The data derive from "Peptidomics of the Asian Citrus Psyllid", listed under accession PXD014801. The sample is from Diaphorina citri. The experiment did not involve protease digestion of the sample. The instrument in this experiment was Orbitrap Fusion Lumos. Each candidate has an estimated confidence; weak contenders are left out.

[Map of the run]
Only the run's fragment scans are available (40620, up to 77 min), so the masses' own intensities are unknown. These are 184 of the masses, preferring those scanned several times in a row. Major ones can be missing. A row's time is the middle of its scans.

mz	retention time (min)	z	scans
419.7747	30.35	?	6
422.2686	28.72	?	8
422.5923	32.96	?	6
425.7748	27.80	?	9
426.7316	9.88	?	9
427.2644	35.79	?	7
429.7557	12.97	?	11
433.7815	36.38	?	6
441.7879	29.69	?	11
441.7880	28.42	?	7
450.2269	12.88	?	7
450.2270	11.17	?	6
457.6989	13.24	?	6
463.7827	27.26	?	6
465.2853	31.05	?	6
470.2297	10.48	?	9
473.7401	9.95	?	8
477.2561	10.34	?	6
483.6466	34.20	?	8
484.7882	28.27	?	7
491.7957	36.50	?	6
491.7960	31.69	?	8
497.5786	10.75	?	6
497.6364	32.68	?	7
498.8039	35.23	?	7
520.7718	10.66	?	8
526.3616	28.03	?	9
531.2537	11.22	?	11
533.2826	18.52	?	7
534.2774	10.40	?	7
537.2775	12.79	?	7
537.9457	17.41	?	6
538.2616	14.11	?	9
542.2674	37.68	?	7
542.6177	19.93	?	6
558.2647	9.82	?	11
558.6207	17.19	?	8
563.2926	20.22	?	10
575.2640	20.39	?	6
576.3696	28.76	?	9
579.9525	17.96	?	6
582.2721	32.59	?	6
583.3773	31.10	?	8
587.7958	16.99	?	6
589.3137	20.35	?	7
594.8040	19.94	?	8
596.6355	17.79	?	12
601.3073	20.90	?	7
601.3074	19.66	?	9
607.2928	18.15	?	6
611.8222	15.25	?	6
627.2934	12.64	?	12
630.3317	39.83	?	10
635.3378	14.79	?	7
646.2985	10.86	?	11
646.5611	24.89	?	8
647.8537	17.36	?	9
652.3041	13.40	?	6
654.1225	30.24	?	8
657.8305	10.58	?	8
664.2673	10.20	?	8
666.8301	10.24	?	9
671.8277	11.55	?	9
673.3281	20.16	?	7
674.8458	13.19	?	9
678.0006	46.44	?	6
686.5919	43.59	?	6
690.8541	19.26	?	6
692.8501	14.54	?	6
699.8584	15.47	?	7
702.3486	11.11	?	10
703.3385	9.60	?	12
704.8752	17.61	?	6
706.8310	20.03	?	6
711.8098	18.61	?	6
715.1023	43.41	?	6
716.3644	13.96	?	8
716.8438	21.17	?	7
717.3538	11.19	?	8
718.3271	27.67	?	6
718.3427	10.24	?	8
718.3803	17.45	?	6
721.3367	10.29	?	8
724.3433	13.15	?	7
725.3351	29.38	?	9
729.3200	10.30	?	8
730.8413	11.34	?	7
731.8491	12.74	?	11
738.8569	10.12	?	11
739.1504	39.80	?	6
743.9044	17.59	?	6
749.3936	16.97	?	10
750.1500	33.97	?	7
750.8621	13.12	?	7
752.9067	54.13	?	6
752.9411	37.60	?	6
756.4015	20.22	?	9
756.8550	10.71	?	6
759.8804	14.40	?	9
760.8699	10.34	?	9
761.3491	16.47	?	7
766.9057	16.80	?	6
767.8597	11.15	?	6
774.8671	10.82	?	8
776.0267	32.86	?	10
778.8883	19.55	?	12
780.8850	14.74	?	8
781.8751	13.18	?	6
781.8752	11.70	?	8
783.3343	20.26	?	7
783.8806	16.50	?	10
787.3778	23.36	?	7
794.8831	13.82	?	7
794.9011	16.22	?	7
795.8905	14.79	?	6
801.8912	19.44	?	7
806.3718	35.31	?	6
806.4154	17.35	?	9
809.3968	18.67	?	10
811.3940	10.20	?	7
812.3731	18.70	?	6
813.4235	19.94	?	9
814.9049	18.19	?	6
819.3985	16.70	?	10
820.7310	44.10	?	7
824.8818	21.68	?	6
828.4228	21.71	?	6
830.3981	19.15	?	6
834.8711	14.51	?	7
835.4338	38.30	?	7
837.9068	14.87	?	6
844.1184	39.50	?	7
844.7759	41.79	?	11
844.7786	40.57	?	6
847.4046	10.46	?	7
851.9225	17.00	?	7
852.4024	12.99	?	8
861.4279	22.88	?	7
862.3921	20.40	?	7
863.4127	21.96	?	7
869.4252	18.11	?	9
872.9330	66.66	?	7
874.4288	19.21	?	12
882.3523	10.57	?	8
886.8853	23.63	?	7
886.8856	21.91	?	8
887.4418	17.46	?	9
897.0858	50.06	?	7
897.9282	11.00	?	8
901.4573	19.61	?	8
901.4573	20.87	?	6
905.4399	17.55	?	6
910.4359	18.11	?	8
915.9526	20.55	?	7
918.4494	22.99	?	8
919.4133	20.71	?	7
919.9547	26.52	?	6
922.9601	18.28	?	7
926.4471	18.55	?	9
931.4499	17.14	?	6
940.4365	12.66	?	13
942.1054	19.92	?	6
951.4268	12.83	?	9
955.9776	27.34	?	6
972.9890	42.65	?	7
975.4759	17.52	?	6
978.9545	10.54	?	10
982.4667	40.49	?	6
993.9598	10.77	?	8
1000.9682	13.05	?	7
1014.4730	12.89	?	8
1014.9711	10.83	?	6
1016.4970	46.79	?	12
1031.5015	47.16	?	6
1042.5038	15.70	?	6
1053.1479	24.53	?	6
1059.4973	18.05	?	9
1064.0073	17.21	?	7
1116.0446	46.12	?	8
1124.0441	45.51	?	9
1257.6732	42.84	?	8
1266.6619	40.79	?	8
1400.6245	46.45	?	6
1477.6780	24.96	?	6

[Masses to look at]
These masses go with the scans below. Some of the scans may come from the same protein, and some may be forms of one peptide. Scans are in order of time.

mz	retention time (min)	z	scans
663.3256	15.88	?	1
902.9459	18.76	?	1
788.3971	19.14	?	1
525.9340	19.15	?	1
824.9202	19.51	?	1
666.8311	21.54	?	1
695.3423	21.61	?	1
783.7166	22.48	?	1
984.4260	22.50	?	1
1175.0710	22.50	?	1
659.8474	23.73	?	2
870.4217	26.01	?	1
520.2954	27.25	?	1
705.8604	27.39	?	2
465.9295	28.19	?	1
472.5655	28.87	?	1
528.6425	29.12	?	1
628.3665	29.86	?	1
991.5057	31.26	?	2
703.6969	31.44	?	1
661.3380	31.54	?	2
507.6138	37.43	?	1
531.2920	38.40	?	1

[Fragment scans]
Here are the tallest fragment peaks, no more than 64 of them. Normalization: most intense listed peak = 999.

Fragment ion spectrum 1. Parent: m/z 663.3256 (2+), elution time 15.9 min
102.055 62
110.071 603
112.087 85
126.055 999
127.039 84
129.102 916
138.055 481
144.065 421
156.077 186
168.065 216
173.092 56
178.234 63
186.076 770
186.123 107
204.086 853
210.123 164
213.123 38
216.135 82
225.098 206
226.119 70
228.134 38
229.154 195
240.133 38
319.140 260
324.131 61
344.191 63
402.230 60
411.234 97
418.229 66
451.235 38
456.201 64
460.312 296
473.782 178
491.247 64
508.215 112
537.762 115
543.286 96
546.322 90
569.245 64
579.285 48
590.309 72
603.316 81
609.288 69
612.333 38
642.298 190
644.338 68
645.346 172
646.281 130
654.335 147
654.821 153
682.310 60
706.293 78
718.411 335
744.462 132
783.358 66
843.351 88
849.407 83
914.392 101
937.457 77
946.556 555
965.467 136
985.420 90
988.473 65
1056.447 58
Fragment assignments: y(5) 543.286, y(6) 644.338, y(10) 988.473, b(2) 225.098, b(7) 682.310, b(8) 783.358, p-17^2 654.821, Imm-H 110.071
Interpretation: HSISAADTPQGKN
Reliability: 0.90
Other possibilities: none close
Source protein: Uncharacterized protein LOC103513319 (LOC103513319, A0A1S3D806)

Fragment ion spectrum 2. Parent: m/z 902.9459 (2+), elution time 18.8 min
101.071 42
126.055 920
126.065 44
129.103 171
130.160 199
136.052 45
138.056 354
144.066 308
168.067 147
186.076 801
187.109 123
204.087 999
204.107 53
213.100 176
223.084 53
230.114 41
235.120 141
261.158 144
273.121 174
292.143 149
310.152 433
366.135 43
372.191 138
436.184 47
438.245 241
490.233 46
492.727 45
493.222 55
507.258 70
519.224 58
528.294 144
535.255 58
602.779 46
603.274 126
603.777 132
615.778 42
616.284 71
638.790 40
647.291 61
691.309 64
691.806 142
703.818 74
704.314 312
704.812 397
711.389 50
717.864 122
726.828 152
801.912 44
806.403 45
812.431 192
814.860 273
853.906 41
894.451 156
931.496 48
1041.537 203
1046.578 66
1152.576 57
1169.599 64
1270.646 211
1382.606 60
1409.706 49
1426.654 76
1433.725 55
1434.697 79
Fragment assignments: y(2) 213.100, y(3) 310.152, y(4) 438.245, y(7) 711.389, y(8) 812.431, y(10) 1041.537, y(11) 1169.599, y(12) 1270.646, b(2) 187.109, b(4) 372.191, b(5) 535.255, y(3)-18 292.143, y(11)-17 1152.576, a(5) 507.258, Imm-Q 101.071
Interpretation: VSGQYTQTQTSSVKPHG
Reliability: 0.99
Other possibilities: none close
Source protein: Protein lingerer-like (LOC103519259, A0A1S3DJZ2)

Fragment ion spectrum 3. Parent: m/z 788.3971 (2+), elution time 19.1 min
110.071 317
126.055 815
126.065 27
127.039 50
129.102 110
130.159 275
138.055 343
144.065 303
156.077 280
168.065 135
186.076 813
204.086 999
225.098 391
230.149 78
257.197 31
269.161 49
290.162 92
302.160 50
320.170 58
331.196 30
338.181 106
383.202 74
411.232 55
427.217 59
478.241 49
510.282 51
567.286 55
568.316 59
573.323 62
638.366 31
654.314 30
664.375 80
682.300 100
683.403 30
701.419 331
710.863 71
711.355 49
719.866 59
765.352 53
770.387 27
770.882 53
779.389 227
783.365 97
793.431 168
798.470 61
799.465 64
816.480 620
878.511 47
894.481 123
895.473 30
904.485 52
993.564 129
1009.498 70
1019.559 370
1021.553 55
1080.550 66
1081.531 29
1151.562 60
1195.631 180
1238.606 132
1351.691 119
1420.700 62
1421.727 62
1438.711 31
Relative to scan 1, this peptide measures about 250.14 Da heavier. Shared peaks include that scan's b(2) and b(8). Moved by the same mass: scan 1's y(5) to 793.431 (y(7) here), y(6) to 894.481 (y(8) here), y(10) to 1238.606 (y(12) here).
Fragment assignments: y(1) 156.077, y(2) 269.161, y(3) 383.202, y(5) 568.316, y(7) 793.431, y(8) 894.481, y(9) 1009.498, y(10) 1080.550, y(11) 1151.562, y(12) 1238.606, y(13) 1351.691, y(14) 1438.711, y(14)^2 719.866, b(2) 225.098, b(3) 338.181, b(6) 567.286, b(8) 783.365, b(13)^2 654.314, b(14) 1420.700, b(14)^2 710.863, y(14)-17^2 711.355, b(3)-18 320.170, b(5)-18 478.241, b(8)-18 765.352, p-18^2 779.389, internal PQGK 411.232, Imm-H 110.071
Interpretation: HSISAADTPQGKNLH
Reliability: 0.99
Other possibilities: none close
Source protein: Uncharacterized protein LOC103513319 (LOC103513319, A0A1S3D806)

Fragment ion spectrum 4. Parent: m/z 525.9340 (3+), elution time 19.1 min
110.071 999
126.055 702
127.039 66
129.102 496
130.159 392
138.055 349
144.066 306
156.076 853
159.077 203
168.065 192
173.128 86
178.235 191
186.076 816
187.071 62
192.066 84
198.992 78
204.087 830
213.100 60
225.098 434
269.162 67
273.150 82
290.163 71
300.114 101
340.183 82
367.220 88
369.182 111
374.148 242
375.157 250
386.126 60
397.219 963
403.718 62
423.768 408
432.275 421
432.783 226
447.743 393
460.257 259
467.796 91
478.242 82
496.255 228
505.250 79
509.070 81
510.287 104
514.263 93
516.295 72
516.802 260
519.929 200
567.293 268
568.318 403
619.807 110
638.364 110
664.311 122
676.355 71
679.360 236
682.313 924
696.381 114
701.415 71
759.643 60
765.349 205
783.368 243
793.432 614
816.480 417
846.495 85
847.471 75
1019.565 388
Same neutral mass as scan 3, at another charge and at about the same time. Recurring here: scan 3's b(2), b(6), b(8), y(1), y(2), y(5) and y(7).
Fragment assignments: y(1) 156.076, y(2) 269.162, y(5) 568.318, y(6) 696.381, y(7) 793.432, y(7)^2 397.219, y(8)^2 447.743, y(9)^2 505.250, y(12)^2 619.807, y(13)^2 676.355, b(2) 225.098, b(5) 496.255, b(6) 567.293, b(7) 682.313, b(8) 783.368, y(6)-17 679.360, y(6)-17^2 340.183, b(5)-18 478.242, b(7)-18 664.311, b(8)-18 765.349, p-18^3 519.929, internal SA 159.077, internal AD 187.071, internal PQGKNL 638.364, Imm-H 110.071
Interpretation: HSISAADTPQGKNLH
Reliability: 0.99
Other possibilities: none close
Source protein: Uncharacterized protein LOC103513319 (LOC103513319, A0A1S3D806)

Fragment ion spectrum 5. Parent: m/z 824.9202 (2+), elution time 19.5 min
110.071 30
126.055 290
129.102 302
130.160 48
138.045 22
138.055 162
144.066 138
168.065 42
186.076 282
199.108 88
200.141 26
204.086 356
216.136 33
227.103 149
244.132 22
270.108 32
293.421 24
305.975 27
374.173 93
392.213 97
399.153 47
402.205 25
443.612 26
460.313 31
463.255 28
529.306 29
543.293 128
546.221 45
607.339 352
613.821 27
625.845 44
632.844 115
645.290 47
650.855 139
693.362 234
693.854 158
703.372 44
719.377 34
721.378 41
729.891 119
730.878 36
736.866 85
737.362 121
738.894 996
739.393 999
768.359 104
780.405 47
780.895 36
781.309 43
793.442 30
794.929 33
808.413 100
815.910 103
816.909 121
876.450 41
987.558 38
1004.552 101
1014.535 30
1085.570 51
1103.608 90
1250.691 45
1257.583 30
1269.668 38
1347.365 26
Fragment assignments: y(4) 392.213, y(5) 463.255, y(8) 876.450, y(9) 1004.552, y(10) 1103.608, y(11) 1250.691, y(11)^2 625.845, y(13)^2 738.894, b(3) 270.108, b(4) 399.153, b(5) 546.221, b(6) 645.290, b(12)^2 693.362, b(13)^2 736.866, b(14)^2 780.405, y(13)-18^2 729.891, p-18^2 815.910, internal PEF 374.173, b(13)^2 isotope 737.362, y(13)^2 isotope 739.393
Interpretation: GDPEFVKRQEAKSSA
Reliability: 0.99
Other possibilities: none close
Source protein: Troponin T isoform X4 (LOC103514096, A0A3Q0J8A6)

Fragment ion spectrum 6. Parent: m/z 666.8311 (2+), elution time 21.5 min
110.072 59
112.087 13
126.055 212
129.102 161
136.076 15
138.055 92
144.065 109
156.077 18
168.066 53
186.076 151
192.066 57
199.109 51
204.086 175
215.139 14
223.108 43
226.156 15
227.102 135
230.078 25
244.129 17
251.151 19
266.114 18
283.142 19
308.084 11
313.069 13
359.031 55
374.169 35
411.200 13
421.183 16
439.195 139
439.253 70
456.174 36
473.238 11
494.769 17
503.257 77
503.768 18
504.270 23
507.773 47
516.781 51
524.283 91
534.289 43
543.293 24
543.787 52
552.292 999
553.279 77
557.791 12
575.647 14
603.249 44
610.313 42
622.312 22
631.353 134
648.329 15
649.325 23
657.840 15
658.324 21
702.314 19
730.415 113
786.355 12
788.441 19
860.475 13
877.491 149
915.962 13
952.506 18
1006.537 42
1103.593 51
Fragment assignments: y(4) 503.257, y(5) 631.353, y(6) 730.415, y(7) 877.491, y(7)^2 439.253, y(8) 1006.537, y(8)^2 503.768, y(9) 1103.593, y(9)^2 552.292, b(3) 230.078, b(5) 456.174, b(6) 603.249, b(7) 702.314, b(10)^2 557.791, b(11)^2 622.312, y(7)-17 860.475, y(8)-18^2 494.769, y(9)-18^2 543.293, y(9)-17^2 543.787, p-17^2 658.324, internal PE-28 199.109, internal PE 227.102, internal PEFV 473.238, Imm-R-17 112.087
Interpretation: GGDPEFVKRQEA
Reliability: 0.99
Other possibilities: none close
Source protein: Troponin T isoform X4 (LOC103514096, A0A3Q0J8A6)

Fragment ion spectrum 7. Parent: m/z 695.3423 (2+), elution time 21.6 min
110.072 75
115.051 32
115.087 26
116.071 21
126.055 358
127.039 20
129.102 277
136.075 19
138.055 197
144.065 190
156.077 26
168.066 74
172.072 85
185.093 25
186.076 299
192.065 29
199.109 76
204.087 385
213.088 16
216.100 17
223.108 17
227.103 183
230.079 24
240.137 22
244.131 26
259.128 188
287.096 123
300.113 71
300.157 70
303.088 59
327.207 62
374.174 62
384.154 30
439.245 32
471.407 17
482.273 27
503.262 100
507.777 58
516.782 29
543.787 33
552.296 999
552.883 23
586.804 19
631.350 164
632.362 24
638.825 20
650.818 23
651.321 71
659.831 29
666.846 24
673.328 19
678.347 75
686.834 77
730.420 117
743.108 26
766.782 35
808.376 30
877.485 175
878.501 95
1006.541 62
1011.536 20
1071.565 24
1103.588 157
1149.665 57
Relative to scan 6, the neutral mass is about 57.02 Da heavier. The peaks in common include that scan's y(4), y(5), y(6), y(7), y(7)^2, y(8), y(9) and y(9)^2. Shifted by that mass, divided by the ion's charge: scan 6's b(3) to 287.096 (b(4) here), b(11)^2 to 650.818 (b(12)^2 here).
Fragment assignments: y(4) 503.262, y(5) 631.350, y(6) 730.420, y(7) 877.485, y(7)^2 439.245, y(8) 1006.541, y(9) 1103.588, y(9)^2 552.296, b(2) 115.051, b(3) 172.072, b(4) 287.096, b(5) 384.154, b(12)^2 650.818, y(9)-17^2 543.787, p-17^2 686.834, internal GGD 230.079, internal PEF 374.174
Interpretation: GGGDPEFVKRQEA
Reliability: 0.99
Other possibilities: none close
Source protein: Troponin T isoform X4 (LOC103514096, A0A3Q0J8A6)

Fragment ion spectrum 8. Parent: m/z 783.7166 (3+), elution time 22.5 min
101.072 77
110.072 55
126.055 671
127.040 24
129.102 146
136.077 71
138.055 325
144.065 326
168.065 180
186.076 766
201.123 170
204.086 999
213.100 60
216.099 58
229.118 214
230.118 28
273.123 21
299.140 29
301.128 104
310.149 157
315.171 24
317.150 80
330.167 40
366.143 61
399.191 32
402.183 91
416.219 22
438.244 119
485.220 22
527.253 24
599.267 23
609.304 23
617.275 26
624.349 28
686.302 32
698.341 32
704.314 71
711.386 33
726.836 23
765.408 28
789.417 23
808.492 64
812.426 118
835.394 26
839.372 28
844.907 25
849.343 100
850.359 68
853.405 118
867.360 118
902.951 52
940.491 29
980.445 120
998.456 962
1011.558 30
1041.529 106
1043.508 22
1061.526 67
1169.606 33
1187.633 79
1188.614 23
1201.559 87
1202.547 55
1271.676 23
Compared with scan 2, this peptide measures about 544.25 Da heavier. The peaks in common include that scan's y(2), y(3), y(4), y(7), y(8), y(10) and y(11).
Fragment assignments: y(2) 213.100, y(3) 310.149, y(4) 438.244, y(6) 624.349, y(7) 711.386, y(8) 812.426, y(9) 940.491, y(10) 1041.529, y(11) 1169.606, y(16)^2 853.405, y(17)^2 902.951, b(2) 229.118, b(3) 330.167, y(16)-17^2 844.907, b(4)-18 399.191, b(5)-18 527.253, a(2) 201.123, Imm-Q 101.072, Imm-H 110.072, Imm-Y 136.077
Interpretation: VETSQVSGQYTQTQTSSVKPHG
Reliability: 0.99
Other possibilities: none close
Source protein: Protein lingerer-like (LOC103519259, A0A1S3DJZ2)

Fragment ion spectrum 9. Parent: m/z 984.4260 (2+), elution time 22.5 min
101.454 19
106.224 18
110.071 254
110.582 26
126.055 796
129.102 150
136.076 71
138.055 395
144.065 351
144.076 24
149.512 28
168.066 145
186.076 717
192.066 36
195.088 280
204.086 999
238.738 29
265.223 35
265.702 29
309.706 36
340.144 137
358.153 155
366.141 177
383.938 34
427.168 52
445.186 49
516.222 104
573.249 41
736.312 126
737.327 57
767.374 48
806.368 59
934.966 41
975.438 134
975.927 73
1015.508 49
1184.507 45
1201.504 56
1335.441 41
Fragment assignments: y(7) 767.374, b(2) 195.088, b(3) 358.153, b(4) 445.186, b(5) 516.222, b(6) 573.249, b(7) 736.312, b(12) 1201.504, b(3)-18 340.144, b(4)-18 427.168, p-18^2 975.438, p-17^2 975.927, Imm-H 110.071, Imm-Y 136.076
Interpretation: HGYSAGYSAGSYKGNQYSA
Reliability: 0.90
Other possibilities: none close
Source protein: Protein lingerer-like (LOC103519259, A0A1S3DJZ2)

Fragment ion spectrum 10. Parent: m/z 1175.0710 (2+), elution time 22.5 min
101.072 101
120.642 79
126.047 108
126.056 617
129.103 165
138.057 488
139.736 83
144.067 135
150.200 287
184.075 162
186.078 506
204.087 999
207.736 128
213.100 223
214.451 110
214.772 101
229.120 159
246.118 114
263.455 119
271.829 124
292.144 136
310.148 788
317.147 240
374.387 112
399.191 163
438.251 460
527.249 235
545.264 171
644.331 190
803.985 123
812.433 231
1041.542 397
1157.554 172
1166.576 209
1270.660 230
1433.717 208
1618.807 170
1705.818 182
Same neutral mass as scan 8, in a different charge state and at about the same time. The peaks in common include scan 8's b(2), y(2), y(4), y(8) and y(10).
Fragment assignments: y(2) 213.100, y(4) 438.251, y(8) 812.433, y(10) 1041.542, y(12) 1270.660, y(13) 1433.717, y(15) 1618.807, y(16) 1705.818, b(2) 229.120, b(5) 545.264, b(6) 644.331, y(3)-18 292.144, b(4)-18 399.191, b(5)-18 527.249, p-17^2 1166.576, internal TSQ 317.147, Imm-Q 101.072
Interpretation: VETSQVSGQYTQTQTSSVKPHG
Reliability: 0.99
Other possibilities: none close
Source protein: Protein lingerer-like (LOC103519259, A0A1S3DJZ2)

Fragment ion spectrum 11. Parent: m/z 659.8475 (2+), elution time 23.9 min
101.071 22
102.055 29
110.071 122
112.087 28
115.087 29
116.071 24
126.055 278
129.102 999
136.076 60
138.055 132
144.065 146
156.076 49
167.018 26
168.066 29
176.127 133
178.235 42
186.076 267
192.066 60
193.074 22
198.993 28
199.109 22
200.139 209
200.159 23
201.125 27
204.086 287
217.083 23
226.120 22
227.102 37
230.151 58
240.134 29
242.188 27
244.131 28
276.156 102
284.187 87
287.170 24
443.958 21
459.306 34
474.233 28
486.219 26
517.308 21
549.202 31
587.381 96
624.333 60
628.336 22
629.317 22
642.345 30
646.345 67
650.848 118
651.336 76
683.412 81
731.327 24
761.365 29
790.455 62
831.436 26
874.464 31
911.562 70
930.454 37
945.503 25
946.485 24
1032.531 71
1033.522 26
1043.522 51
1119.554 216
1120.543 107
Fragment assignments: y(2) 276.156, y(4) 517.308, y(5) 646.345, y(6) 761.365, y(7) 874.464, y(8) 945.503, y(9) 1032.531, y(10) 1119.554, y(11)^2 624.333, b(2) 200.139, b(3) 287.170, b(9) 930.454, b(10) 1043.522, y(5)-18 628.336, y(5)-17 629.317, p-18^2 650.848, p-17^2 651.336, internal LDEQ 486.219, Imm-Q 101.071, Imm-E 102.055
Interpretation: AKSSALDEQLKE
Reliability: 0.99
Other possibilities: none close
Source protein: Troponin T isoform X4 (LOC103514096, A0A3Q0J8A6)

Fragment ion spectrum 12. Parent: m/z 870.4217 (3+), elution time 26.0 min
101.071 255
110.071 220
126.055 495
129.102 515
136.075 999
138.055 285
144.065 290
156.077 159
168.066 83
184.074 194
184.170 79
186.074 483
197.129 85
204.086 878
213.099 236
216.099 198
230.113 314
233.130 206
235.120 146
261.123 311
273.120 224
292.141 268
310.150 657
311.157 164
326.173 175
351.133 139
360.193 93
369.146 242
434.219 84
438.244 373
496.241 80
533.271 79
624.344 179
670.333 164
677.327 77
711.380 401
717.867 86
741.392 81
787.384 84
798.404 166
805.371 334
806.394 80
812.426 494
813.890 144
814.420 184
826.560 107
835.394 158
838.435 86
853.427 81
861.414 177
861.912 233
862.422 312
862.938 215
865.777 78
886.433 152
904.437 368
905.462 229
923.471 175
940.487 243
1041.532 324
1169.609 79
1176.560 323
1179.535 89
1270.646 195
Relative to scan 8, this peptide measures about 260.12 Da heavier. Shared peaks include that scan's y(3), y(4), y(6), y(7), y(8), y(9), y(10) and y(11).
Fragment assignments: y(2) 213.099, y(3) 310.150, y(4) 438.244, y(6) 624.344, y(7) 711.380, y(8) 812.426, y(9) 940.487, y(10) 1041.532, y(11) 1169.609, y(12) 1270.646, y(16)^2 853.427, b(2) 261.123, b(3) 360.193, b(6) 677.327, b(7) 805.371, b(8) 904.437, b(11) 1176.560, y(3)-18 292.141, y(9)-17 923.471, b(8)-18 886.433, a(2) 233.130, internal PV 197.129, internal SQ 216.099, internal TQ 230.113, internal PH 235.120, internal SGQ 273.120, internal PVE 326.173, Imm-Q 101.071, Imm-H 110.071, Imm-Y 136.075
Interpretation: YPVETSQVSGQYTQTQTSSVKPHG
Reliability: 0.99
Other possibilities: none close
Source protein: Protein lingerer-like (LOC103519259, A0A1S3DJZ2)

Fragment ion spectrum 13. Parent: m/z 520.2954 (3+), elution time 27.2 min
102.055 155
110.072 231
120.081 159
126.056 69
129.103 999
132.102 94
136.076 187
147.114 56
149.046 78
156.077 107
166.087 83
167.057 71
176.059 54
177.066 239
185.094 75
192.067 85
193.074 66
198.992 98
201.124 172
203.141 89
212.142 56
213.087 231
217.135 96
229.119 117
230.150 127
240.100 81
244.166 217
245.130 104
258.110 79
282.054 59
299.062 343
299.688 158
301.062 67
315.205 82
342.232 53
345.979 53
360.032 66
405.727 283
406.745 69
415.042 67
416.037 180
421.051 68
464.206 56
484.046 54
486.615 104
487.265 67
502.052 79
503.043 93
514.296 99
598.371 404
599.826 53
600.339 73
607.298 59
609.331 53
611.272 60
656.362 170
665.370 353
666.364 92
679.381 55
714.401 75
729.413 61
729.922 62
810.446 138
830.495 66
Fragment assignments: y(1) 132.102, y(2) 203.141, y(7) 830.495, y(11)^2 665.370, y(12)^2 729.413, y(12)^3 486.615, b(2) 230.150, b(5) 600.339, b(12)^2 714.401, y(6)-18^2 342.232, y(7)-18^2 406.745, y(11)-18^2 656.362, b(2)-18 212.142, p-18^3 514.296, Imm-E 102.055, y(12)^2 isotope 729.922
Interpretation: TKEQIEEEKKIAL
Reliability: 0.99
Other possibilities: none close
Source protein: Troponin T isoform X4 (LOC103514096, A0A3Q0J8A6)

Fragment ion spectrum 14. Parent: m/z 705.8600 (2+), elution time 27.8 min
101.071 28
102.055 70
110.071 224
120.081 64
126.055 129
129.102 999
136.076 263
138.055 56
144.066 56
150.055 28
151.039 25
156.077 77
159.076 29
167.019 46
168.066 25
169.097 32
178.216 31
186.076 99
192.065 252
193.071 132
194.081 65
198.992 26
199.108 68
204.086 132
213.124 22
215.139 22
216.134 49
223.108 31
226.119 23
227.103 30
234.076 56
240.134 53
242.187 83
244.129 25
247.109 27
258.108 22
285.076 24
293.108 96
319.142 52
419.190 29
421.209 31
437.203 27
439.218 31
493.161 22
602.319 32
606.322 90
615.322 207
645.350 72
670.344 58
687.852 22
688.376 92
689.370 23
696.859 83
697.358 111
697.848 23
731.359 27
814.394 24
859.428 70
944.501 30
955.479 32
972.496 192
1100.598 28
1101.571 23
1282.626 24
Fragment assignments: y(3) 439.218, y(11) 1282.626, b(2) 216.134, b(6) 602.319, b(7) 731.359, b(8) 859.428, b(9) 972.496, b(10) 1100.598, b(11)^2 615.322, y(2)-18 293.108, y(3)-18 421.209, b(2)-17 199.108, b(9)-17 955.479, b(11)-18^2 606.322, a(9) 944.501, p-18^2 696.859, p-17^2 697.358, Imm-Q 101.071, Imm-E 102.055, Imm-Y 136.076
Interpretation: KSSALDEQLKEY
Reliability: 0.99
Other possibilities: none close
Source protein: Troponin T isoform X4 (LOC103514096, A0A3Q0J8A6)

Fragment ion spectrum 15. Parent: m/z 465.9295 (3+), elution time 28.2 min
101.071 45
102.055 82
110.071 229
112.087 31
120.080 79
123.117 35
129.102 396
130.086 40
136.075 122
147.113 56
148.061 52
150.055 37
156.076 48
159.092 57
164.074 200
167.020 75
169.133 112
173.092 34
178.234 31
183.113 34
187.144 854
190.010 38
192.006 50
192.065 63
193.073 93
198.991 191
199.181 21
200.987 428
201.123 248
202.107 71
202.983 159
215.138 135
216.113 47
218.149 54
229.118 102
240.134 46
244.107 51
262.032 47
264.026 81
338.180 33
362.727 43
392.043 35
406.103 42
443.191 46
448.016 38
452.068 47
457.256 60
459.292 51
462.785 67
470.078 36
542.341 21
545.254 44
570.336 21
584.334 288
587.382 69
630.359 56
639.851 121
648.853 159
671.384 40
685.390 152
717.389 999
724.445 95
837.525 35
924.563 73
Fragment assignments: y(1) 147.113, y(2) 218.149, y(4) 459.292, y(5) 587.382, y(6) 724.445, y(6)^2 362.727, y(7) 837.525, y(8) 924.563, y(8)^2 462.785, y(10)^2 584.334, y(11)^2 648.853, b(2) 229.118, y(1)-18 129.102, y(1)-17 130.086, y(11)-18^2 639.851, a(2) 201.123, internal SIH 338.180, Imm-Q 101.071, Imm-E 102.055, Imm-H 110.071, Imm-W 159.092
Interpretation: VEGWSIHKLQAK
Reliability: 0.99
Other possibilities: none close
Source protein: Troponin T isoform X4 (LOC103514096, A0A3Q0J8A6)

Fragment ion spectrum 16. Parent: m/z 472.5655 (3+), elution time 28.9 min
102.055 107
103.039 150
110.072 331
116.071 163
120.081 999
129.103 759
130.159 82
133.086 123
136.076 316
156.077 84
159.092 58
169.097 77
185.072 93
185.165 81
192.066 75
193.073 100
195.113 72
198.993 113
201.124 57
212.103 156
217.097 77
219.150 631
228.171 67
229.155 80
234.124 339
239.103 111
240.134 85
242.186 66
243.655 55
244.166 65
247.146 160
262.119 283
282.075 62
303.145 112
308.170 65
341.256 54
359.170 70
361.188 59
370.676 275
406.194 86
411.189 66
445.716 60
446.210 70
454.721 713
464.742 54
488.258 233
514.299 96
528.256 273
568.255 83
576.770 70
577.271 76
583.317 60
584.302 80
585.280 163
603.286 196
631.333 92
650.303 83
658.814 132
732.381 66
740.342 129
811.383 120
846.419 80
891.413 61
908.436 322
Fragment assignments: y(5) 488.258, y(6) 603.286, y(7) 740.342, y(7)^2 370.676, y(8) 811.383, y(8)^2 406.194, y(9) 908.436, y(9)^2 454.721, y(10)^2 528.256, y(11)^2 585.280, y(12)^2 658.814, b(2) 247.146, b(3) 361.188, y(9)-17 891.413, y(9)-18^2 445.716, y(9)-17^2 446.210, y(11)-17^2 576.770, y(12)-17^2 650.303, a(2) 219.150, internal PA 169.097, internal FN-28 234.124, internal FN 262.119, internal NFP 359.170, Imm-H 110.072, Imm-F 120.081, y(11)-17^2 isotope 577.271
Interpretation: VFNFPAHDGAARN
Reliability: 0.99
Other possibilities: none close
Source protein: Uncharacterized protein LOC103513319 (LOC103513319, A0A1S3D806)

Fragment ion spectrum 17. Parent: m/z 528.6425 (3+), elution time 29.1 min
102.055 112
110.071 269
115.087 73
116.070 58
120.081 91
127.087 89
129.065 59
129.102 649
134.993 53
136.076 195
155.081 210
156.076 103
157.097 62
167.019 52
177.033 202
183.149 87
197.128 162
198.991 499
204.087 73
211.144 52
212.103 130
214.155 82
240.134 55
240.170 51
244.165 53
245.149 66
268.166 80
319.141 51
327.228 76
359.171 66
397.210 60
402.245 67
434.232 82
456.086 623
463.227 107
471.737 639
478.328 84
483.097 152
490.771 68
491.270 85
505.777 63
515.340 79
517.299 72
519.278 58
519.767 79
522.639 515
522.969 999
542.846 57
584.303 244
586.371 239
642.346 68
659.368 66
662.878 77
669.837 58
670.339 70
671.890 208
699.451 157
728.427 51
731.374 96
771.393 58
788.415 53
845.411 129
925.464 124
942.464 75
Fragment assignments: y(3) 402.245, y(4) 515.340, y(5) 586.371, y(6) 699.451, y(8)^2 478.328, y(9)^2 542.846, y(11)^2 671.890, y(12)^2 728.427, y(11)-18^2 662.878, b(7)-18^2 434.232, b(8)-18^2 490.771, b(8)-17^2 491.270, a(2) 214.155, p-18^3 522.639, p-17^3 522.969, Imm-E 102.055
Interpretation: QIEEEKKIALNIR
Reliability: 0.99
Other possibilities: none close
Source protein: Troponin T isoform X4 (LOC103514096, A0A3Q0J8A6)

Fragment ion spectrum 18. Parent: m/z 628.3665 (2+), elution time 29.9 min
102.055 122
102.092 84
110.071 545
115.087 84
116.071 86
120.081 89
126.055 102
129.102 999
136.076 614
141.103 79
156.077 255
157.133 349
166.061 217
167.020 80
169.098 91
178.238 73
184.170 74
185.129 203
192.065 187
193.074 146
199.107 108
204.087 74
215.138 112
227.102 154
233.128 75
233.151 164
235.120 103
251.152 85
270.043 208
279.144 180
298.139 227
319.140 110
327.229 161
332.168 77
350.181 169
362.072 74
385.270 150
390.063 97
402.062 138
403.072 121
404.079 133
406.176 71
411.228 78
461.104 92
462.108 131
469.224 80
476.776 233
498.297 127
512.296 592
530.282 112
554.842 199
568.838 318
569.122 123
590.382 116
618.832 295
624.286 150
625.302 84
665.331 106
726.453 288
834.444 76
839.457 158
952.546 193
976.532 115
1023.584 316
Fragment assignments: y(2) 233.151, y(5) 530.282, b(2) 185.129, b(7) 726.453, b(9) 952.546, b(9)^2 476.776, b(10) 1023.584, b(10)^2 512.296, b(11)^2 568.838, y(1)-18 102.055, y(2)-18 215.138, a(2) 157.133, internal PEA 298.139
Interpretation: ALKKGLDPEALT
Reliability: 0.85
Other possibilities: something unlisted (confidence 0.15)
Source protein: Troponin T isoform X4 (LOC103514096, A0A3Q0J8A6)

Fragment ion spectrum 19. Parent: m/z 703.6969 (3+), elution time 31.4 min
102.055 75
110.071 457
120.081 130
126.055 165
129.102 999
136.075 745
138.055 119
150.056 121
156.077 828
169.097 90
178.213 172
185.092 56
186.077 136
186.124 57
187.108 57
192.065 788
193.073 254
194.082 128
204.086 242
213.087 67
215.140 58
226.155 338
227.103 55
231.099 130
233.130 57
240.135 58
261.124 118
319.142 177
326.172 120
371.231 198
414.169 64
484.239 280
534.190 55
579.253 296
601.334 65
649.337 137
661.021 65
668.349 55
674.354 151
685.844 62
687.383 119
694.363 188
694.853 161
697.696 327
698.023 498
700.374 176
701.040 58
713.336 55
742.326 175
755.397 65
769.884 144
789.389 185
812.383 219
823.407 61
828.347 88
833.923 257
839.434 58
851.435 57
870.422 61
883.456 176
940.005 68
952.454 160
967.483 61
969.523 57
Fragment assignments: y(5) 674.354, y(6) 789.389, y(7) 952.454, y(11)^2 713.336, y(12)^2 769.884, y(13)^2 833.923, y(14)^2 883.456, y(15)^2 940.005, b(2) 231.099, b(14)^2 839.434, b(2)-18 213.087, b(3)-18 326.172, a(1) 102.055, p-18^3 697.696, p-17^3 698.023, internal KLE 371.231, Imm-Y 136.075
Interpretation: ETIVKLETDKYDLEERQ
Reliability: 0.99
Other possibilities: none close
Source protein: Troponin T isoform X4 (LOC103514096, A0A3Q0J8A6)

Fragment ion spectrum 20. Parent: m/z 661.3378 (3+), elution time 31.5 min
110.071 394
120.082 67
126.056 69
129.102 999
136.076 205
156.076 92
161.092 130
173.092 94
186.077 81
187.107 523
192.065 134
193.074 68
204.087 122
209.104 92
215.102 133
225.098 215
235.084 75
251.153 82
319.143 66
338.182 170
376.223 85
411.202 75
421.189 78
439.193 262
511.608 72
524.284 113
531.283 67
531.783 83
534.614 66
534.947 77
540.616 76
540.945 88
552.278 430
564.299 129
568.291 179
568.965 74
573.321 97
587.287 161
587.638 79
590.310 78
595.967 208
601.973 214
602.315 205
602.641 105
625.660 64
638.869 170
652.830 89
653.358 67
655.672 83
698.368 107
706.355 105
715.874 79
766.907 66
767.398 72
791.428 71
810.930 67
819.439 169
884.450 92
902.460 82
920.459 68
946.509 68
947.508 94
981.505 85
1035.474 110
Fragment assignments: y(2) 161.092, y(6) 587.287, y(9) 920.459, y(10) 1035.474, y(14)^2 715.874, y(17)^2 884.450, b(2) 215.102, b(4) 439.193, b(5) 552.278, b(7) 706.355, b(8) 819.439, b(10)^2 531.783, b(13)^2 698.368, b(14)^2 766.907, b(4)-18 421.189, b(17)-18^2 902.460, a(2) 187.107, a(4) 411.202, a(5) 524.284, p-17^3 655.672, internal SHL 338.182, Imm-H 110.071, Imm-Y 136.076
Interpretation: DVSHLPGIKDAYVHSTTAA
Reliability: 0.99
Other possibilities: none close
Source protein: Protein lingerer-like (LOC103519259, A0A1S3DJZ2)

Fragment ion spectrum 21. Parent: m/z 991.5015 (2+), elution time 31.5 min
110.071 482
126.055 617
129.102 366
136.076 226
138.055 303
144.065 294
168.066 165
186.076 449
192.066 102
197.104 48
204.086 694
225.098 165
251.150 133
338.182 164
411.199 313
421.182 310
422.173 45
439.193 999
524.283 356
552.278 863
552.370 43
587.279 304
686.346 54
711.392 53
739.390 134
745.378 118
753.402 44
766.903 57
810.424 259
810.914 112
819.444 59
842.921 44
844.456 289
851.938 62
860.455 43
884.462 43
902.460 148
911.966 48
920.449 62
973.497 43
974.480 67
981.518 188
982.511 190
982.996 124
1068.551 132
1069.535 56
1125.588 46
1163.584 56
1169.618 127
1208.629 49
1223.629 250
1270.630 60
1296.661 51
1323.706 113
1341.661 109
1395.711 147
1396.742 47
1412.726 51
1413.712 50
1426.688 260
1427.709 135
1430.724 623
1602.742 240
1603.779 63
The same neutral mass as scan 20, in a different charge state and at about the same time. The peaks in common include that scan's b(4), b(5), b(8), b(14)^2, y(6), y(9) and y(17)^2.
Fragment assignments: y(6) 587.279, y(7) 686.346, y(9) 920.449, y(11) 1163.584, y(14) 1430.724, y(17)^2 884.462, b(4) 439.193, b(5) 552.278, b(8) 819.444, b(12) 1296.661, b(13) 1395.711, b(14)^2 766.903, b(15)^2 810.424, y(14)-18 1412.726, y(14)-17 1413.712, b(4)-18 421.182, b(16)-18^2 851.938, b(17)-18^2 902.460, a(4) 411.199, a(5) 524.283, p-18^2 982.511, p-17^2 982.996, internal SH-28 197.104, internal SH 225.098, internal HL 251.150, internal SHL 338.182, Imm-H 110.071, Imm-Y 136.076
Interpretation: DVSHLPGIKDAYVHSTTAA
Reliability: 0.99
Other possibilities: none close
Source protein: Protein lingerer-like (LOC103519259, A0A1S3DJZ2)

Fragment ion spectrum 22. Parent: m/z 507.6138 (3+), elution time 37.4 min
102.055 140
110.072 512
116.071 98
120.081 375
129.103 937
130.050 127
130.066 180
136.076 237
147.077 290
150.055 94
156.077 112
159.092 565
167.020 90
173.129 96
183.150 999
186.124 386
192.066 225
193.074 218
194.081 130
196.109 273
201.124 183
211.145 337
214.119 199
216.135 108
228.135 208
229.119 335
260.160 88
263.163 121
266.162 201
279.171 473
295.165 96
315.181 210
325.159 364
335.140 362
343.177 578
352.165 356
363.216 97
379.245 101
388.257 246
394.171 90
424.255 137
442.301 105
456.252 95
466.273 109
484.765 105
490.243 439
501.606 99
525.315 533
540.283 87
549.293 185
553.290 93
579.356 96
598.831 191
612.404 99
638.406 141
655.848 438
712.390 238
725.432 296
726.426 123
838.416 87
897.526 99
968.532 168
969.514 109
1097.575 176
Fragment assignments: y(1) 147.077, y(2) 260.160, y(3) 388.257, y(4) 525.315, y(4)^2 263.163, y(5) 638.406, y(6) 725.432, y(6)^2 363.216, y(8) 968.532, y(8)^2 484.765, y(9) 1097.575, y(9)^2 549.293, y(10)^2 598.831, y(11)^2 655.848, y(12)^2 712.390, b(2) 211.145, b(4) 424.255, y(1)-17 130.050, y(9)-18^2 540.283, a(2) 183.150, p-18^3 501.606, internal SI-28 173.129, internal NV-28 186.124, internal SI 201.124, internal NV 214.119, internal LN 228.135, internal VE 229.119, internal HK 266.162, internal IHK 379.245, Imm-E 102.055, Imm-H 110.072, Imm-W 159.092
Interpretation: PLNVEGWSIHKLQ
Reliability: 0.99
Other possibilities: none close
Source protein: Troponin T isoform X4 (LOC103514096, A0A3Q0J8A6)

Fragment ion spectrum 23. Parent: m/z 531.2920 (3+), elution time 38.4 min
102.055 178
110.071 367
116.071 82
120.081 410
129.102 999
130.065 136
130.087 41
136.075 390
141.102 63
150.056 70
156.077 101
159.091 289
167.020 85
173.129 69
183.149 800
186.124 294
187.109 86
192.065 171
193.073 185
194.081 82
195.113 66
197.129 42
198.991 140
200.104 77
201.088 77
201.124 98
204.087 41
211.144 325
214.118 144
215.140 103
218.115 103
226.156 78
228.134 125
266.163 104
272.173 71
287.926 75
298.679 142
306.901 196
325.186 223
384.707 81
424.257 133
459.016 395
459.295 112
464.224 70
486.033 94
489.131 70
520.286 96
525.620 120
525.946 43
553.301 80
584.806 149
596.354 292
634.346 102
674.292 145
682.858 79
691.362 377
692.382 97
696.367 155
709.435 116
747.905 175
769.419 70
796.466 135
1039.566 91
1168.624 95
Against scan 22, this peptide measures about 71.03 Da heavier. Shared peaks include that scan's b(2) and b(4). Shifted by that mass, divided by the ion's charge: scan 22's y(1) to 218.115 (y(2) here), y(3) to 459.295 (y(4) here), y(4) to 596.354 (y(5) here), y(4)^2 to 298.679 (y(5)^2 here), y(5) to 709.435 (y(6) here).
Fragment assignments: y(2) 218.115, y(4) 459.295, y(5) 596.354, y(5)^2 298.679, y(6) 709.435, y(7) 796.466, y(9) 1039.566, y(9)^2 520.286, y(10) 1168.624, y(10)^2 584.806, y(11)^2 634.346, y(12)^2 691.362, y(13)^2 747.905, b(2) 211.144, b(3) 325.186, b(4) 424.257, b(5) 553.301, y(2)-18 200.104, y(2)-17 201.088, y(12)-17^2 682.858, a(2) 183.149, p-17^3 525.620, internal SI-28 173.129, internal NV-28 186.124, internal SI 201.124, internal NV 214.118, internal LN 228.134, internal HK 266.163, Imm-E 102.055, Imm-H 110.071, Imm-W 159.091
Interpretation: PLNVEGWSIHKLQA
Reliability: 0.99
Other possibilities: none close
Source protein: Troponin T isoform X4 (LOC103514096, A0A3Q0J8A6)

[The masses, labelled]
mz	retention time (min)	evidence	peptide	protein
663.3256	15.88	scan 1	HSISAADTPQGKN	Uncharacterized protein LOC103513319 (A0A1S3D806)
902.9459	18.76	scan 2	VSGQYTQTQTSSVKPHG	Protein lingerer-like (A0A1S3DJZ2)
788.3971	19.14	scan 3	HSISAADTPQGKNLH	Uncharacterized protein LOC103513319 (A0A1S3D806)
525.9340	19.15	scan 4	HSISAADTPQGKNLH	Uncharacterized protein LOC103513319 (A0A1S3D806)
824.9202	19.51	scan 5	GDPEFVKRQEAKSSA	Troponin T isoform X4 (A0A3Q0J8A6)
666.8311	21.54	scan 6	GGDPEFVKRQEA	Troponin T isoform X4 (A0A3Q0J8A6)
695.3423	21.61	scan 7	GGGDPEFVKRQEA	Troponin T isoform X4 (A0A3Q0J8A6)
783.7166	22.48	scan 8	VETSQVSGQYTQTQTSSVKPHG	Protein lingerer-like (A0A1S3DJZ2)
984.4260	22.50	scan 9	HGYSAGYSAGSYKGNQYSA	Protein lingerer-like (A0A1S3DJZ2)
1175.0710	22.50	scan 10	VETSQVSGQYTQTQTSSVKPHG	Protein lingerer-like (A0A1S3DJZ2)
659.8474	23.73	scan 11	AKSSALDEQLKE	Troponin T isoform X4 (A0A3Q0J8A6)
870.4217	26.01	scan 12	YPVETSQVSGQYTQTQTSSVKPHG	Protein lingerer-like (A0A1S3DJZ2)
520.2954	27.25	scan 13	TKEQIEEEKKIAL	Troponin T isoform X4 (A0A3Q0J8A6)
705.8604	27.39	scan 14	KSSALDEQLKEY	Troponin T isoform X4 (A0A3Q0J8A6)
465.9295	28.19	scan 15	VEGWSIHKLQAK	Troponin T isoform X4 (A0A3Q0J8A6)
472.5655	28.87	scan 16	VFNFPAHDGAARN	Uncharacterized protein LOC103513319 (A0A1S3D806)
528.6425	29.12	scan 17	QIEEEKKIALNIR	Troponin T isoform X4 (A0A3Q0J8A6)
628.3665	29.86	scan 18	ALKKGLDPEALT	Troponin T isoform X4 (A0A3Q0J8A6)
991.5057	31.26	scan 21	DVSHLPGIKDAYVHSTTAA	Protein lingerer-like (A0A1S3DJZ2)
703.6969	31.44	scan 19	ETIVKLETDKYDLEERQ	Troponin T isoform X4 (A0A3Q0J8A6)
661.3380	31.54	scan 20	DVSHLPGIKDAYVHSTTAA	Protein lingerer-like (A0A1S3DJZ2)
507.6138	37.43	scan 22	PLNVEGWSIHKLQ	Troponin T isoform X4 (A0A3Q0J8A6)
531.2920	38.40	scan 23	PLNVEGWSIHKLQA	Troponin T isoform X4 (A0A3Q0J8A6)

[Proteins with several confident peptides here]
- Scans 1, 3, 4 and 16: 3 peptides of Uncharacterized protein LOC103513319 (LOC103513319, A0A1S3D806). These scans cover residues 32-46 and 61-73 of its 115 residues.
- Scans 2, 8, 9, 10, 12, 20 and 21: 5 peptides of Protein lingerer-like (LOC103519259, A0A1S3DJZ2). These scans cover residues 19-37 and 255-295 of its 311 residues.
- Scans 5, 6, 7, 11, 13, 14, 15, 17, 18, 19, 22 and 23: 12 peptides of Troponin T isoform X4 (LOC103514096, A0A3Q0J8A6). These scans cover residues 28-52, 165-180, 183-197, 203-219 and 241-252 of its 379 residues.